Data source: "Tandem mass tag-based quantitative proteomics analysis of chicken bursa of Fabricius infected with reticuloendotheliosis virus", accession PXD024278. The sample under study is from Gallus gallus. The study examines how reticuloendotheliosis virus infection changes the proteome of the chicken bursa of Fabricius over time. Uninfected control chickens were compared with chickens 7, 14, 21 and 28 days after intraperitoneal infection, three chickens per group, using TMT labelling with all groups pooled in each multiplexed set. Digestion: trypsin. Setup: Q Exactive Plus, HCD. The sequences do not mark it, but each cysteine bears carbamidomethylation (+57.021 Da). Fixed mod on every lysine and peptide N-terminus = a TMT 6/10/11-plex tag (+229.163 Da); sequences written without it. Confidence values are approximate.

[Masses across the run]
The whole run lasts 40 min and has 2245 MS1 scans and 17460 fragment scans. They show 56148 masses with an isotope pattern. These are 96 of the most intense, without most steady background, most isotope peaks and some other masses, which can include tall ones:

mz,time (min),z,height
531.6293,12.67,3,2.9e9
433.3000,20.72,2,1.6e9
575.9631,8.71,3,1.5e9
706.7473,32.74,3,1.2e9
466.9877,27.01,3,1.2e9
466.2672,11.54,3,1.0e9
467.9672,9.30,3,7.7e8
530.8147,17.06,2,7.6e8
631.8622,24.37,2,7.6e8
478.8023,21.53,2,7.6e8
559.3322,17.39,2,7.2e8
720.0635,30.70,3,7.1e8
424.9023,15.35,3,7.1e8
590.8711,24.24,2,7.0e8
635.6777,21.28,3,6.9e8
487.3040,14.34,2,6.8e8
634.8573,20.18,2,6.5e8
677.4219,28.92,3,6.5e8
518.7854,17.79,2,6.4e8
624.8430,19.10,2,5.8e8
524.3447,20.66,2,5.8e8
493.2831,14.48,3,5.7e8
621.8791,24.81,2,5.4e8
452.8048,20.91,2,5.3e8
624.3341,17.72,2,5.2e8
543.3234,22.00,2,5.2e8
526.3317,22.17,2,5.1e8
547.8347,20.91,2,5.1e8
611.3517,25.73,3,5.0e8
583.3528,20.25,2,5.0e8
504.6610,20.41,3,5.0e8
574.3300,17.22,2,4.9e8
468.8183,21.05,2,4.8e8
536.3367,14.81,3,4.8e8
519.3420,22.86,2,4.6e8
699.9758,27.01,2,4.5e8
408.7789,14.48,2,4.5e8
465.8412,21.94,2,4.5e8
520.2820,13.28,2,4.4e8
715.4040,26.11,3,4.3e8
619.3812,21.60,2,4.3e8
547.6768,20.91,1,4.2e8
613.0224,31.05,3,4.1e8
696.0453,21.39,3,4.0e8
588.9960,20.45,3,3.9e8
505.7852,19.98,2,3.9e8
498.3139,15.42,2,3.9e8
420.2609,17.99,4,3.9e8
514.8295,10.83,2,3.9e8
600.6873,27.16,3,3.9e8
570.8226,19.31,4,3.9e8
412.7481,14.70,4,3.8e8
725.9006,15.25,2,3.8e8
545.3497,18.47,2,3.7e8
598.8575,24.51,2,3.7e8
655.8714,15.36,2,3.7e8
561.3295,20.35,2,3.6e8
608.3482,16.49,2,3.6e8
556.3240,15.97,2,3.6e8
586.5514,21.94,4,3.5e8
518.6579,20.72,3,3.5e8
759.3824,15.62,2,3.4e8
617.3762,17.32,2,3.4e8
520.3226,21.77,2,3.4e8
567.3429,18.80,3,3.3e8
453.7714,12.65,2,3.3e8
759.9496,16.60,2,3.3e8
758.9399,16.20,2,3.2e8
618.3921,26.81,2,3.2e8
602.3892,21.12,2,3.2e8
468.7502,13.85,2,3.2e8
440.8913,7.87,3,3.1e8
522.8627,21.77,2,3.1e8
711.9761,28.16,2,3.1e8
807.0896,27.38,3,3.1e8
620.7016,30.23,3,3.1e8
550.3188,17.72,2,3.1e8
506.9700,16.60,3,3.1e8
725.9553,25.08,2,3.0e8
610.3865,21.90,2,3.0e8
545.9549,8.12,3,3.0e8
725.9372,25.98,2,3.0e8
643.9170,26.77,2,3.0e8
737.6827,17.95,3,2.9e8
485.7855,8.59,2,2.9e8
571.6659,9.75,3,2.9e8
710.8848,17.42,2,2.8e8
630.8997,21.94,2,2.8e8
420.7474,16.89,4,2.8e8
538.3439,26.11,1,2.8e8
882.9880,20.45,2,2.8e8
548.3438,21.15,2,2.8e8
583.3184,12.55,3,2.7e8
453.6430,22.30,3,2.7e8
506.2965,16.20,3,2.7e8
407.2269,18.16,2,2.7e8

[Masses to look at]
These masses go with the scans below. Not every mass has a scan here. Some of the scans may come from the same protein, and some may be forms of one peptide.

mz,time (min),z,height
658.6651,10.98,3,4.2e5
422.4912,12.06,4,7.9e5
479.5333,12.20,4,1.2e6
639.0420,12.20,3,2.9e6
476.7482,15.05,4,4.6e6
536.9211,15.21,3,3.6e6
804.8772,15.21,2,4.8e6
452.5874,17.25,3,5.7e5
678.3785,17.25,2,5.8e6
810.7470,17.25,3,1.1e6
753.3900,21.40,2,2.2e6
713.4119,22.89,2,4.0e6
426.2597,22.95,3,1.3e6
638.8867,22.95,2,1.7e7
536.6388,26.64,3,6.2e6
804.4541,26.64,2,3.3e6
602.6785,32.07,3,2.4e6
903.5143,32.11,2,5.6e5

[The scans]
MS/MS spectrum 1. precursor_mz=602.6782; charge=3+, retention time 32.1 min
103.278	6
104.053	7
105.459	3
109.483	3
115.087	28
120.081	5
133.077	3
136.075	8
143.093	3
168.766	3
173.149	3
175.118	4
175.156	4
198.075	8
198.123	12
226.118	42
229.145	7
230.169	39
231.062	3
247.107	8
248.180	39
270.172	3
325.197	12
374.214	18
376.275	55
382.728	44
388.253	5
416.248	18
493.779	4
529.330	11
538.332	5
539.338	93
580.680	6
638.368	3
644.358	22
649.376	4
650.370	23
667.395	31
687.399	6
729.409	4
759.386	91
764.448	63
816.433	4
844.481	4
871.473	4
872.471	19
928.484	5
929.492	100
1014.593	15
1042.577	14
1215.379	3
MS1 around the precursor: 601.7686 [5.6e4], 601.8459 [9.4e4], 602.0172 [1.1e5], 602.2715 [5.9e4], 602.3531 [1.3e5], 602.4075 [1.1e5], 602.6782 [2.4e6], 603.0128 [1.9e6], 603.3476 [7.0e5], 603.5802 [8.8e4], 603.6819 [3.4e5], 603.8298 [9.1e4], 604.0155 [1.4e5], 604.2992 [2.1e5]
Assignment: WLDDIGLPQYK
Estimated confidence: 0.99
From: PPFIA binding protein 1 (PPFIBP1, A0A8V0YIL8)
Fragment matches:
103.278	6	none
104.053	7	none
105.459	3	none
109.483	3	none
115.087	28	none
120.081	5	none
133.077	3	none
136.075	8	imm. Y
143.093	3	none
168.766	3	none
173.149	3	none
175.118	4	none
175.156	4	none
198.075	8	none
198.123	12	PQ-28 internal
226.118	42	PQ internal
229.145	7	none
230.169	39	intact tag
231.062	3	DD internal
247.107	8	none
248.180	39	none
270.172	3	y2^2
325.197	12	none
374.214	18	y4-17^2
376.275	55	y1
382.728	44	y4^2
388.253	5	a1
416.248	18	b1
493.779	4	none
529.330	11	b2
538.332	5	none
539.338	93	y2
580.680	6	none
638.368	3	none
644.358	22	b3
649.376	4	none
650.370	23	y3-17
667.395	31	y3
687.399	6	none
729.409	4	none
759.386	91	b4
764.448	63	y4
816.433	4	none
844.481	4	none
871.473	4	none
872.471	19	b5
928.484	5	none
929.492	100	b6
1014.593	15	none
1042.577	14	b7
1215.379	3	none

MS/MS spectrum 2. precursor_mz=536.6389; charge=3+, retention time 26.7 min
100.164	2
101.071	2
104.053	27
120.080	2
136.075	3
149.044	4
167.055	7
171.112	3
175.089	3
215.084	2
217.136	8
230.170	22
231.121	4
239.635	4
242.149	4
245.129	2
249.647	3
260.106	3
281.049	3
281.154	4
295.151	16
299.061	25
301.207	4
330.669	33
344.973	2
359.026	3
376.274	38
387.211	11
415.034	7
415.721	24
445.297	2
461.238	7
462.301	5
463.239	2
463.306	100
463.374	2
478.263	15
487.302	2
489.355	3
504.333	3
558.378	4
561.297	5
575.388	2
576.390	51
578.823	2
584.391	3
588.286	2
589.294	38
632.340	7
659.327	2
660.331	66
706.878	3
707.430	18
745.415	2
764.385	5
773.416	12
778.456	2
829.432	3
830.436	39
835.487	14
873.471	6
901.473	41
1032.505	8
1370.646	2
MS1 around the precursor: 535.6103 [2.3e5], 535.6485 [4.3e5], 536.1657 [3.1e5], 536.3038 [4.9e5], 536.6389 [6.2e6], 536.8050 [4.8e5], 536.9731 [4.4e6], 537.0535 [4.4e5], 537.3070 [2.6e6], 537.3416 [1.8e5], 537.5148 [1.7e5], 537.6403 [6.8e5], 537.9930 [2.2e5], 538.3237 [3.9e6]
Assignment: ACQALGAMLSK
Estimated confidence: 0.99
From: Negative elongation factor complex member C/D (NELFCD, Q5ZIQ8)
Fragment matches:
100.164	2	none
101.071	2	imm. Q
104.053	27	imm. M
120.080	2	none
136.075	3	none
149.044	4	none
167.055	7	none
171.112	3	LG internal
175.089	3	none
215.084	2	none
217.136	8	ML-28 internal
230.170	22	intact tag
231.121	4	none
239.635	4	none
242.149	4	ALG internal
245.129	2	ML internal
249.647	3	none
260.106	3	GAM internal
281.049	3	none
281.154	4	none
295.151	16	none
299.061	25	none
301.207	4	b1
330.669	33	none
344.973	2	none
359.026	3	none
376.274	38	y1
387.211	11	none
415.034	7	none
415.721	24	none
445.297	2	y2-18
461.238	7	b2
462.301	5	none
463.239	2	none
463.306	100	y2
463.374	2	none
478.263	15	none
487.302	2	none
489.355	3	none
504.333	3	none
558.378	4	y3-18
561.297	5	a3
575.388	2	none
576.390	51	y3
578.823	2	none
584.391	3	none
588.286	2	none
589.294	38	b3
632.340	7	a4
659.327	2	none
660.331	66	b4
706.878	3	none
707.430	18	y4
745.415	2	a5
764.385	5	none
773.416	12	b5
778.456	2	none
829.432	3	none
830.436	39	b6
835.487	14	y6
873.471	6	none
901.473	41	b7
1032.505	8	b8
1370.646	2	none

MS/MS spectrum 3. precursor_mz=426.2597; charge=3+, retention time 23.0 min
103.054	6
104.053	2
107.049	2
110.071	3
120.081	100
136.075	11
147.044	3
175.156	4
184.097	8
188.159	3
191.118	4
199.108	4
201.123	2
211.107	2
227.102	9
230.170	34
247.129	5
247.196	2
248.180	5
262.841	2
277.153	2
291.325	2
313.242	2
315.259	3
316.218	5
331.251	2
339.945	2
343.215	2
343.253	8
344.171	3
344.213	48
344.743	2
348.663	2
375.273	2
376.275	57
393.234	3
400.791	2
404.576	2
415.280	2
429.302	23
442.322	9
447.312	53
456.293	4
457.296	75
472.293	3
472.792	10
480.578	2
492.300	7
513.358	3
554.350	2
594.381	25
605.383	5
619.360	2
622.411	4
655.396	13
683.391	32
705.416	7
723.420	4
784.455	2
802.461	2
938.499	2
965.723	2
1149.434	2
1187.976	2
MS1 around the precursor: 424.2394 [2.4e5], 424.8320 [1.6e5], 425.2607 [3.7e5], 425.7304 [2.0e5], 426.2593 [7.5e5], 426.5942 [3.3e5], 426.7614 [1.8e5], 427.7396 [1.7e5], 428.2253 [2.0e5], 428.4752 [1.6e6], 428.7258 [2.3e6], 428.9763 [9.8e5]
Assignment: NLPEFAK
Estimated confidence: 0.99
From: Negative elongation factor complex member C/D (NELFCD, Q5ZIQ8)
Fragment matches:
103.054	6	none
104.053	2	none
107.049	2	none
110.071	3	none
120.081	100	imm. F
136.075	11	none
147.044	3	none
175.156	4	none
184.097	8	none
188.159	3	none
191.118	4	none
199.108	4	PE-28 internal
201.123	2	none
211.107	2	none
227.102	9	PE internal
230.170	34	intact tag
247.129	5	none
247.196	2	none
248.180	5	none
262.841	2	none
277.153	2	none
291.325	2	none
313.242	2	none
315.259	3	none
316.218	5	a1
331.251	2	none
339.945	2	none
343.215	2	none
343.253	8	none
344.171	3	none
344.213	48	b1
344.743	2	none
348.663	2	none
375.273	2	none
376.275	57	y1
393.234	3	none
400.791	2	none
404.576	2	none
415.280	2	none
429.302	23	a2
442.322	9	none
447.312	53	y2
456.293	4	none
457.296	75	b2
472.293	3	none
472.792	10	none
480.578	2	none
492.300	7	none
513.358	3	none
554.350	2	b3
594.381	25	y3
605.383	5	none
619.360	2	none
622.411	4	none
655.396	13	a4
683.391	32	b4
705.416	7	y4-18
723.420	4	y4
784.455	2	none
802.461	2	y5-18
938.499	2	none
965.723	2	none
1149.434	2	none
1187.976	2	none

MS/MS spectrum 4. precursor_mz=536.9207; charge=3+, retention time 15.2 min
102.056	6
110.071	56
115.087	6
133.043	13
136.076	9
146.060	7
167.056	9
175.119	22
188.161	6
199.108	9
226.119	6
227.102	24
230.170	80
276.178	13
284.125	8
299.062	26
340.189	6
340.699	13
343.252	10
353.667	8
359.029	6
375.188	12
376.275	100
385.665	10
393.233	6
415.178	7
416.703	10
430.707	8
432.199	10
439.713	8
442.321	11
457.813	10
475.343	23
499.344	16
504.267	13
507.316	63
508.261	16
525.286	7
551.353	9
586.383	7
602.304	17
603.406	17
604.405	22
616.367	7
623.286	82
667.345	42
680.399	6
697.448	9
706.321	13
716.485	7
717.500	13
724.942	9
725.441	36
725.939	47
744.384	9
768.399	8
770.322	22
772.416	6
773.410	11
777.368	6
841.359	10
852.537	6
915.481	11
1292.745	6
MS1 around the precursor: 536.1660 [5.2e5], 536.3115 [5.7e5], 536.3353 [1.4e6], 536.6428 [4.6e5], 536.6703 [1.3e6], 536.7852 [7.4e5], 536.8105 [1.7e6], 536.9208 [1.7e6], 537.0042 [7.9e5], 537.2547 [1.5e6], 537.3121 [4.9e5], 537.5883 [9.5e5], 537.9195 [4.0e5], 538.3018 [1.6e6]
Assignment: YDDM(ox)ATCMK
Estimated confidence: 0.99
From: 14-3-3 protein theta (YWHAQ, Q5ZMD1)
Fragment matches:
102.056	6	none
110.071	56	none
115.087	6	none
133.043	13	imm. C(cam)
136.076	9	imm. Y
146.060	7	none
167.056	9	none
175.119	22	none
188.161	6	none
199.108	9	none
226.119	6	none
227.102	24	none
230.170	80	intact tag
276.178	13	none
284.125	8	none
299.062	26	none
340.189	6	none
340.699	13	none
343.252	10	none
353.667	8	none
359.029	6	none
375.188	12	none
376.275	100	y1
385.665	10	none
393.233	6	b1
415.178	7	none
416.703	10	none
430.707	8	none
432.199	10	none
439.713	8	none
442.321	11	none
457.813	10	none
475.343	23	none
499.344	16	none
504.267	13	none
507.316	63	y2
508.261	16	b2
525.286	7	none
551.353	9	none
586.383	7	none
602.304	17	none
603.406	17	none
604.405	22	none
616.367	7	none
623.286	82	b3
667.345	42	y3
680.399	6	none
697.448	9	none
706.321	13	b4-64
716.485	7	none
717.500	13	none
724.942	9	none
725.441	36	none
725.939	47	none
744.384	9	none
768.399	8	y4
770.322	22	b4
772.416	6	none
773.410	11	none
777.368	6	none
841.359	10	b5
852.537	6	none
915.481	11	none
1292.745	6	none

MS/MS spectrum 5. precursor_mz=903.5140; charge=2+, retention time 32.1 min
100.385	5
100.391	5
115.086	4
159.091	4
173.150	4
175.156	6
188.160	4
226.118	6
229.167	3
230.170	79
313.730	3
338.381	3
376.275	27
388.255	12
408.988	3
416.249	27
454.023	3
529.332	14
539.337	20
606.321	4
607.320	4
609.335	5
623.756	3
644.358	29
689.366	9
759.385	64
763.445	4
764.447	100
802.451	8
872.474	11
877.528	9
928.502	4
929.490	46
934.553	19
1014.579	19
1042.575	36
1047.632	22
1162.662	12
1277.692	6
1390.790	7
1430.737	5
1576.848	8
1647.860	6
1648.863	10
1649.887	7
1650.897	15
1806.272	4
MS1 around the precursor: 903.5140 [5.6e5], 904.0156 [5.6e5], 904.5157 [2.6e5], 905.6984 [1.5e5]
The same neutral mass as scan 1, in a different charge state and at about the same time. Shared peaks include that scan's b3, b4, b5, b6, b7, y1, y2 and y4.
Assignment: WLDDIGLPQYK
Estimated confidence: 0.99
From: PPFIA binding protein 1 (PPFIBP1, A0A8V0YIL8)
Fragment matches:
100.385	5	none
100.391	5	none
115.086	4	none
159.091	4	imm. W
173.150	4	none
175.156	6	none
188.160	4	none
226.118	6	PQ internal
229.167	3	none
230.170	79	intact tag
313.730	3	none
338.381	3	none
376.275	27	y1
388.255	12	a1
408.988	3	none
416.249	27	b1
454.023	3	none
529.332	14	b2
539.337	20	y2
606.321	4	none
607.320	4	none
609.335	5	none
623.756	3	none
644.358	29	b3
689.366	9	none
759.385	64	b4
763.445	4	none
764.447	100	y4
802.451	8	none
872.474	11	b5
877.528	9	y5
928.502	4	none
929.490	46	b6
934.553	19	y6
1014.579	19	a7
1042.575	36	b7
1047.632	22	y7
1162.662	12	y8
1277.692	6	y9
1390.790	7	none
1430.737	5	b10
1576.848	8	none
1647.860	6	none
1648.863	10	none
1649.887	7	none
1650.897	15	none
1806.272	4	none

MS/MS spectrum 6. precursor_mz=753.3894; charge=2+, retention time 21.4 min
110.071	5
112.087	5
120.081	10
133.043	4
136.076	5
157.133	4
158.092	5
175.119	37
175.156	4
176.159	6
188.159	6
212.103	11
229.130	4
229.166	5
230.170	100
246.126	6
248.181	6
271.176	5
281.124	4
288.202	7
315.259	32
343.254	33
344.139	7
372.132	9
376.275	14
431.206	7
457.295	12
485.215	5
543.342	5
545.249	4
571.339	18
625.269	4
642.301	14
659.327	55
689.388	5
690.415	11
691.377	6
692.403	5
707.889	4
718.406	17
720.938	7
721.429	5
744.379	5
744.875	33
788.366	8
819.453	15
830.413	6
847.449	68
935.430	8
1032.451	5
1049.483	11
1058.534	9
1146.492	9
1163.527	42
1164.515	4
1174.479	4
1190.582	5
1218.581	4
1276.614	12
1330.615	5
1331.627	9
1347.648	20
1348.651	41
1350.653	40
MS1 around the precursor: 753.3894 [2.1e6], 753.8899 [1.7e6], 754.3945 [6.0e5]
Assignment: INNFEPNCLR
Estimated confidence: 0.99
From: PPFIA binding protein 1 (PPFIBP1, A0A8V0YIL8)
Fragment matches:
110.071	5	none
112.087	5	imm. R-17
120.081	10	imm. F
133.043	4	imm. C(cam)
136.076	5	none
157.133	4	none
158.092	5	y1-17
175.119	37	y1
175.156	4	none
176.159	6	none
188.159	6	none
212.103	11	PN internal
229.130	4	none
229.166	5	none
230.170	100	intact tag
246.126	6	none
248.181	6	none
271.176	5	y2-17
281.124	4	none
288.202	7	y2
315.259	32	a1
343.254	33	b1
344.139	7	none
372.132	9	PNC internal
376.275	14	none
431.206	7	y3-17
457.295	12	b2
485.215	5	PNCL internal
543.342	5	a3
545.249	4	y4-17
571.339	18	b3
625.269	4	none
642.301	14	y5-17
659.327	55	y5
689.388	5	none
690.415	11	a4
691.377	6	none
692.403	5	none
707.889	4	none
718.406	17	b4
720.938	7	none
721.429	5	none
744.379	5	prec-18^2
744.875	33	prec-17^2
788.366	8	y6
819.453	15	a5
830.413	6	b5-17
847.449	68	b5
935.430	8	y7
1032.451	5	y8-17
1049.483	11	y8
1058.534	9	b7
1146.492	9	y9-17
1163.527	42	y9
1164.515	4	none
1174.479	4	none
1190.582	5	a8
1218.581	4	b8
1276.614	12	none
1330.615	5	none
1331.627	9	none
1347.648	20	none
1348.651	41	none
1350.653	40	none

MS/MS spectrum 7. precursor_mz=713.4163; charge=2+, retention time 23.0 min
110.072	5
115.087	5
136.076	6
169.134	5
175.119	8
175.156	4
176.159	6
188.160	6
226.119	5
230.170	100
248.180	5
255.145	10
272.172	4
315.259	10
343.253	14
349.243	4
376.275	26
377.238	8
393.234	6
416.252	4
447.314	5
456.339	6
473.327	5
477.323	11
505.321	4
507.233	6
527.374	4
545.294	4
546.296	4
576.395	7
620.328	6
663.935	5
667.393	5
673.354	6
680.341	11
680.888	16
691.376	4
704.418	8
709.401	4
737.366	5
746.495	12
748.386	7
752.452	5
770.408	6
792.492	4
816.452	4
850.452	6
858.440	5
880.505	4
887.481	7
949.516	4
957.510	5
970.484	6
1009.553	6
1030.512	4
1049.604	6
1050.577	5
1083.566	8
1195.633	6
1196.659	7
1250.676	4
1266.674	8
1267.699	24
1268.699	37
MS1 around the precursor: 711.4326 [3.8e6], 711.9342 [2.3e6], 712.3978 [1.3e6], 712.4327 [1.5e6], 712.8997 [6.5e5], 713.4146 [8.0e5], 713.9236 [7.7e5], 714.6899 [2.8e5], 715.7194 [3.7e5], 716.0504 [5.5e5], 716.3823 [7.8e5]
Assignment: LLAECAYK
Estimated confidence: 0.90
From: Immunoglobulin superfamily containing leucine rich repeat (ISLR, A0A8V0ZHD6)
Fragment matches:
110.072	5	none
115.087	5	none
136.076	6	imm. Y
169.134	5	none
175.119	8	none
175.156	4	none
176.159	6	none
188.160	6	none
226.119	5	none
230.170	100	intact tag
248.180	5	none
255.145	10	none
272.172	4	none
315.259	10	a1
343.253	14	b1
349.243	4	none
376.275	26	y1
377.238	8	none
393.234	6	none
416.252	4	none
447.314	5	none
456.339	6	b2
473.327	5	none
477.323	11	none
505.321	4	none
507.233	6	none
527.374	4	b3
545.294	4	none
546.296	4	none
576.395	7	none
620.328	6	none
663.935	5	none
667.393	5	none
673.354	6	none
680.341	11	none
680.888	16	none
691.376	4	none
704.418	8	none
709.401	4	none
737.366	5	none
746.495	12	none
748.386	7	none
752.452	5	none
770.408	6	y4
792.492	4	none
816.452	4	b5
850.452	6	none
858.440	5	none
880.505	4	none
887.481	7	b6
949.516	4	none
957.510	5	none
970.484	6	y6
1009.553	6	none
1030.512	4	none
1049.604	6	none
1050.577	5	none
1083.566	8	y7
1195.633	6	none
1196.659	7	none
1250.676	4	none
1266.674	8	none
1267.699	24	none
1268.699	37	none

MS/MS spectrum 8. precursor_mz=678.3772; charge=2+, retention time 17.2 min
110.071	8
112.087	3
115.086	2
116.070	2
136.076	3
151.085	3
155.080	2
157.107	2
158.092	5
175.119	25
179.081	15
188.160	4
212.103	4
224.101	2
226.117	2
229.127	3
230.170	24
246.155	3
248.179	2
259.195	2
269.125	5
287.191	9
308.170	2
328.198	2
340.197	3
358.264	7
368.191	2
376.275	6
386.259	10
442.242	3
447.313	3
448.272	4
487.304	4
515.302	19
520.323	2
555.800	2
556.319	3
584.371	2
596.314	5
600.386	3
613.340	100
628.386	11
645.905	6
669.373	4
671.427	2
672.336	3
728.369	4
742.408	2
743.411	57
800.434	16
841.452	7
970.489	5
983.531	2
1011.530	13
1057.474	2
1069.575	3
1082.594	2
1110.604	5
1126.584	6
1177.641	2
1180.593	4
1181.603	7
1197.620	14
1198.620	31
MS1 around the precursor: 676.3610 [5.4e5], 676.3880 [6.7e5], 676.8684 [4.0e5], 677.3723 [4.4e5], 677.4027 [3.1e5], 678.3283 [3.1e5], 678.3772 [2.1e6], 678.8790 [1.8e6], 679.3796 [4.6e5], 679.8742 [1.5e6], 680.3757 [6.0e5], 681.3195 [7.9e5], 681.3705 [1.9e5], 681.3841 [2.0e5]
Assignment: GVEIDGPNVAR
Estimated confidence: 0.99
From: Immunoglobulin superfamily containing leucine rich repeat (ISLR, A0A8V0ZHD6)
Fragment matches:
110.071	8	none
112.087	3	imm. R-17
115.086	2	none
116.070	2	none
136.076	3	none
151.085	3	none
155.080	2	GP internal
157.107	2	y1-18
158.092	5	y1-17
175.119	25	y1
179.081	15	none
188.160	4	none
212.103	4	PN internal
224.101	2	none
226.117	2	none
229.127	3	y2-17
230.170	24	intact tag
246.155	3	y2
248.179	2	none
259.195	2	a1
269.125	5	GPN internal
287.191	9	b1
308.170	2	none
328.198	2	y3-17
340.197	3	none
358.264	7	a2
368.191	2	GPNV internal
376.275	6	none
386.259	10	b2
442.242	3	y4-17
447.313	3	none
448.272	4	none
487.304	4	a3
515.302	19	b3
520.323	2	none
555.800	2	none
556.319	3	y5
584.371	2	none
596.314	5	y6-17
600.386	3	a4
613.340	100	y6
628.386	11	b4
645.905	6	none
669.373	4	prec-18^2
671.427	2	none
672.336	3	none
728.369	4	y7
742.408	2	none
743.411	57	b5
800.434	16	b6
841.452	7	y8
970.489	5	y9
983.531	2	a8
1011.530	13	b8
1057.474	2	none
1069.575	3	none
1082.594	2	none
1110.604	5	b9
1126.584	6	none
1177.641	2	none
1180.593	4	none
1181.603	7	none
1197.620	14	none
1198.620	31	none

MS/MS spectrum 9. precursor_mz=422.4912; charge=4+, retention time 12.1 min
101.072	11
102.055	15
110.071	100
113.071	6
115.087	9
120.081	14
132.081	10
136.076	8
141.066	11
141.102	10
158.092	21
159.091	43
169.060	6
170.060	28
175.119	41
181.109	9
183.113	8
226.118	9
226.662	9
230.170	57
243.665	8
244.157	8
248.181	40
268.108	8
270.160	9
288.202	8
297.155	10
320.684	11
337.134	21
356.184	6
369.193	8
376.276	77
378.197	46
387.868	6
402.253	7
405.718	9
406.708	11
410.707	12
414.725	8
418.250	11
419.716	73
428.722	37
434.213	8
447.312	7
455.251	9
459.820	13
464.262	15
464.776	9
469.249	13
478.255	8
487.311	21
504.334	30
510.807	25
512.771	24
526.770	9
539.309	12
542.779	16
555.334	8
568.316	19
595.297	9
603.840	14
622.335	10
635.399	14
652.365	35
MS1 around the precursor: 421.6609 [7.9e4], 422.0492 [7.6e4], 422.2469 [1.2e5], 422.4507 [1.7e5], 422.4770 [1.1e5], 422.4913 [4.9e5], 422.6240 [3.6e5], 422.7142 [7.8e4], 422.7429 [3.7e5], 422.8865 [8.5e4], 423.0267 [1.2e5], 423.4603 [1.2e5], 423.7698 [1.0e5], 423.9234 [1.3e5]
Assignment: ATHTDTVEVQK
Estimated confidence: 0.75
Fragment matches:
101.072	11	imm. Q
102.055	15	imm. E
110.071	100	imm. H
113.071	6	none
115.087	9	none
120.081	14	none
132.081	10	none
136.076	8	none
141.066	11	none
141.102	10	none
158.092	21	none
159.091	43	none
169.060	6	none
170.060	28	none
175.119	41	none
181.109	9	none
183.113	8	none
226.118	9	none
226.662	9	none
230.170	57	intact tag
243.665	8	none
244.157	8	y2-17^2
248.181	40	none
268.108	8	none
270.160	9	b3^2
288.202	8	none
297.155	10	none
320.684	11	b4^2
337.134	21	none
356.184	6	none
369.193	8	b5-18^2
376.276	77	y1
378.197	46	b5^2
387.868	6	none
402.253	7	b2
405.718	9	none
406.708	11	none
410.707	12	none
414.725	8	none
418.250	11	none
419.716	73	b6-18^2
428.722	37	b6^2
434.213	8	none
447.312	7	none
455.251	9	none
459.820	13	none
464.262	15	none
464.776	9	none
469.249	13	b7-18^2
478.255	8	b7^2
487.311	21	y2-17
504.334	30	y2
510.807	25	none
512.771	24	none
526.770	9	none
539.309	12	b3
542.779	16	b8^2
555.334	8	none
568.316	19	none
595.297	9	none
603.840	14	none
622.335	10	none
635.399	14	none
652.365	35	none

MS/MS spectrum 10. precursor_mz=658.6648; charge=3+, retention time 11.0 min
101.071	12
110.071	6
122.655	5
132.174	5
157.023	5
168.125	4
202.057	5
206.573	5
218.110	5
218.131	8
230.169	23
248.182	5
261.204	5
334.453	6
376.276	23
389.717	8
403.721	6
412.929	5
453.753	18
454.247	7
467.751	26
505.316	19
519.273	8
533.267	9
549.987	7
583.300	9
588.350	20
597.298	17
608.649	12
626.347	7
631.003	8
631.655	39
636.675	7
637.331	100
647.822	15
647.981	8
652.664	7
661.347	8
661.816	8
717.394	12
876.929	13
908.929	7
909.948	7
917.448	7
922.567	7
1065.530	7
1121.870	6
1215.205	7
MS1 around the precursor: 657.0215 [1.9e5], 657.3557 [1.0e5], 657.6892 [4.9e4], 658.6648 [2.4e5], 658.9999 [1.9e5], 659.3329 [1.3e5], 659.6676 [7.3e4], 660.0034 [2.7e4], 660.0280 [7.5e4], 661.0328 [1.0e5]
Assignment: RYEQQMQEM(ox)EK
Estimated confidence: 0.99
From: Prefoldin subunit 6 (PFDN6, A0A8V0X6F4)
Fragment matches:
101.071	12	imm. Q
110.071	6	none
122.655	5	none
132.174	5	none
157.023	5	none
168.125	4	none
202.057	5	none
206.573	5	none
218.110	5	none
218.131	8	none
230.169	23	intact tag
248.182	5	none
261.204	5	none
334.453	6	none
376.276	23	y1
389.717	8	none
403.721	6	b4^2
412.929	5	none
453.753	18	none
454.247	7	none
467.751	26	b5^2
505.316	19	y2
519.273	8	none
533.267	9	b6^2
549.987	7	none
583.300	9	none
588.350	20	y3-64
597.298	17	b7^2
608.649	12	none
626.347	7	none
631.003	8	none
631.655	39	none
636.675	7	none
637.331	100	prec-64^3
647.822	15	none
647.981	8	none
652.664	7	prec-18^3
661.347	8	b3-17
661.816	8	b8^2
717.394	12	y4-64
876.929	13	none
908.929	7	none
909.948	7	none
917.448	7	none
922.567	7	none
1065.530	7	b6
1121.870	6	none
1215.205	7	none

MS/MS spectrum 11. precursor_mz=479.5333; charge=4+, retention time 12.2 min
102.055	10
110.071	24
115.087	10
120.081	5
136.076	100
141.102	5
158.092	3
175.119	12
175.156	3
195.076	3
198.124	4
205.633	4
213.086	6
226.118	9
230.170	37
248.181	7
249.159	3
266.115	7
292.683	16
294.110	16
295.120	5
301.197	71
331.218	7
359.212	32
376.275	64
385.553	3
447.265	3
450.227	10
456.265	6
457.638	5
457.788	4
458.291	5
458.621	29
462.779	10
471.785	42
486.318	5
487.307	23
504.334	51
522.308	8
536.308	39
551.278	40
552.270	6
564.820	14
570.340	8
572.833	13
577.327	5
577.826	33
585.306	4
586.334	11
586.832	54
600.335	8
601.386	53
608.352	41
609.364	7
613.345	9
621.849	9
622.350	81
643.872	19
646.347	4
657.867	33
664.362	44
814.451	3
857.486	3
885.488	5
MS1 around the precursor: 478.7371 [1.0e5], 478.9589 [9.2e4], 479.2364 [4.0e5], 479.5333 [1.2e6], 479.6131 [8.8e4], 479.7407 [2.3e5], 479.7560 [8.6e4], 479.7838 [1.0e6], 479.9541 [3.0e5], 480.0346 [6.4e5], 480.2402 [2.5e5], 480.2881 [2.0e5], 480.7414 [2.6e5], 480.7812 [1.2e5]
Assignment: EPEKETAAPQK
Estimated confidence: 0.99
From: Coiled-coil domain containing 137 (CCDC137, A0A8V1ANZ5)
Fragment matches:
102.055	10	imm. E
110.071	24	none
115.087	10	none
120.081	5	none
136.076	100	none
141.102	5	none
158.092	3	none
175.119	12	none
175.156	3	none
195.076	3	none
198.124	4	PQ-28 internal
205.633	4	none
213.086	6	none
226.118	9	PQ internal
230.170	37	intact tag
248.181	7	none
249.159	3	none
266.115	7	none
292.683	16	y3-17^2
294.110	16	none
295.120	5	none
301.197	71	y3^2
331.218	7	a1
359.212	32	b1
376.275	64	y1
385.553	3	none
447.265	3	none
450.227	10	none
456.265	6	b2
457.638	5	none
457.788	4	none
458.291	5	none
458.621	29	none
462.779	10	b4-18^2
471.785	42	b4^2
486.318	5	none
487.307	23	y2-17
504.334	51	y2
522.308	8	none
536.308	39	b5^2
551.278	40	none
552.270	6	none
564.820	14	none
570.340	8	none
572.833	13	none
577.327	5	none
577.826	33	b6-18^2
585.306	4	b3
586.334	11	none
586.832	54	b6^2
600.335	8	none
601.386	53	y3
608.352	41	none
609.364	7	none
613.345	9	b7-18^2
621.849	9	none
622.350	81	b7^2
643.872	19	none
646.347	4	none
657.867	33	b8^2
664.362	44	none
814.451	3	PEKET internal
857.486	3	none
885.488	5	PEKETA internal

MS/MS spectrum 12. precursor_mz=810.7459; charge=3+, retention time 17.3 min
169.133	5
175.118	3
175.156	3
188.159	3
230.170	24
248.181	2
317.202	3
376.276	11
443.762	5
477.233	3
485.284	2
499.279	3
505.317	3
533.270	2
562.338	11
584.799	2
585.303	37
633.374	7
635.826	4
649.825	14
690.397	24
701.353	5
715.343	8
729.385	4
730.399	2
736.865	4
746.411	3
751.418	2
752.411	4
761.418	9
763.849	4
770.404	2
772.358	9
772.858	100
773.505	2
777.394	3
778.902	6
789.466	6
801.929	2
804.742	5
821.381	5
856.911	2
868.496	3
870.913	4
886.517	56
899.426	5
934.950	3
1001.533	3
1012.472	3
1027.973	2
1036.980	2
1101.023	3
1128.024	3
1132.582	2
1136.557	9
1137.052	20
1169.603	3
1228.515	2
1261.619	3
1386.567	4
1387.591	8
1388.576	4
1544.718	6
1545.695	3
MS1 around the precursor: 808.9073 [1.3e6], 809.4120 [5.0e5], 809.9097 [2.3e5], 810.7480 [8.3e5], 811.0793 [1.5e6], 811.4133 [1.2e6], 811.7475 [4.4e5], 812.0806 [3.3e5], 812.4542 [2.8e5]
Assignment: SCYKGDEMDPVGAGEK
Estimated confidence: 0.99
From: Immunoglobulin superfamily containing leucine rich repeat (ISLR, A0A8V0ZHD6)
Fragment matches:
169.133	5	none
175.118	3	none
175.156	3	none
188.159	3	none
230.170	24	intact tag
248.181	2	none
317.202	3	b1
376.276	11	y1
443.762	5	y7^2
477.233	3	b2
485.284	2	none
499.279	3	b4^2
505.317	3	y2
533.270	2	none
562.338	11	y3
584.799	2	none
585.303	37	b6^2
633.374	7	y4
635.826	4	none
649.825	14	b7^2
690.397	24	y5
701.353	5	none
715.343	8	b8^2
729.385	4	none
730.399	2	none
736.865	4	none
746.411	3	none
751.418	2	none
752.411	4	none
761.418	9	none
763.849	4	b9-18^2
770.404	2	none
772.358	9	none
772.858	100	b9^2
773.505	2	none
777.394	3	none
778.902	6	none
789.466	6	y6
801.929	2	none
804.742	5	prec-18^3
821.381	5	b10^2
856.911	2	none
868.496	3	y7-18
870.913	4	b11^2
886.517	56	y7
899.426	5	b12^2
934.950	3	b13^2
1001.533	3	y8
1012.472	3	none
1027.973	2	b15^2
1036.980	2	none
1101.023	3	none
1128.024	3	none
1132.582	2	y9
1136.557	9	none
1137.052	20	none
1169.603	3	b6
1228.515	2	none
1261.619	3	y10
1386.567	4	none
1387.591	8	none
1388.576	4	none
1544.718	6	b9
1545.695	3	none

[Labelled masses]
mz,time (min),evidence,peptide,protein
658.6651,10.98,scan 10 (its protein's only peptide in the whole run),RYEQQMQEM(ox)EK,PFDN6 (rests on one peptide)
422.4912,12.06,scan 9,ATHTDTVEVQK (uncertain),-
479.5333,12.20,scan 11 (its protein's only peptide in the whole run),EPEKETAAPQK,CCDC137 (rests on one peptide)
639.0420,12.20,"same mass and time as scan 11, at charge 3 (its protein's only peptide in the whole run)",EPEKETAAPQK,CCDC137 (rests on one peptide)
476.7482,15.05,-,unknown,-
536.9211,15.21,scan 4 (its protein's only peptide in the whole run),YDDM(ox)ATCMK,YWHAQ (rests on one peptide)
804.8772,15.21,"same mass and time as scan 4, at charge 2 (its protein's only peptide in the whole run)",YDDM(ox)ATCMK,YWHAQ (rests on one peptide)
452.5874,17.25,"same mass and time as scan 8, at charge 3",GVEIDGPNVAR,ISLR
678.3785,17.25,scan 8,GVEIDGPNVAR,ISLR
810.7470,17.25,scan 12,SCYKGDEMDPVGAGEK,ISLR
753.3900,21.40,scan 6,INNFEPNCLR,PPFIBP1
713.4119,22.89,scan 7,LLAECAYK,ISLR
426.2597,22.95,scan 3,NLPEFAK,NELFCD
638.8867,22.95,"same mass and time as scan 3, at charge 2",NLPEFAK,NELFCD
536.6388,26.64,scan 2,ACQALGAMLSK,NELFCD
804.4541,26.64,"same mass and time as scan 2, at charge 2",ACQALGAMLSK,NELFCD
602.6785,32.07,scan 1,WLDDIGLPQYK,PPFIBP1
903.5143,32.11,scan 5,WLDDIGLPQYK,PPFIBP1

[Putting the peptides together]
- Scans 1, 5 and 6: 2 peptides of PPFIA binding protein 1 (PPFIBP1, A0A8V0YIL8). These scans cover residues 755-765 and 809-818 of its 1039 residues.
- Scans 2 and 3: 2 peptides of Negative elongation factor complex member C/D (NELFCD, Q5ZIQ8). These scans cover residues 216-222 and 285-295 of its 583 residues.
- Scans 7, 8 and 12: 3 peptides of Immunoglobulin superfamily containing leucine rich repeat (ISLR, A0A8V0ZHD6). These scans cover residues 49-56, 294-304 and 385-400 of its 437 residues.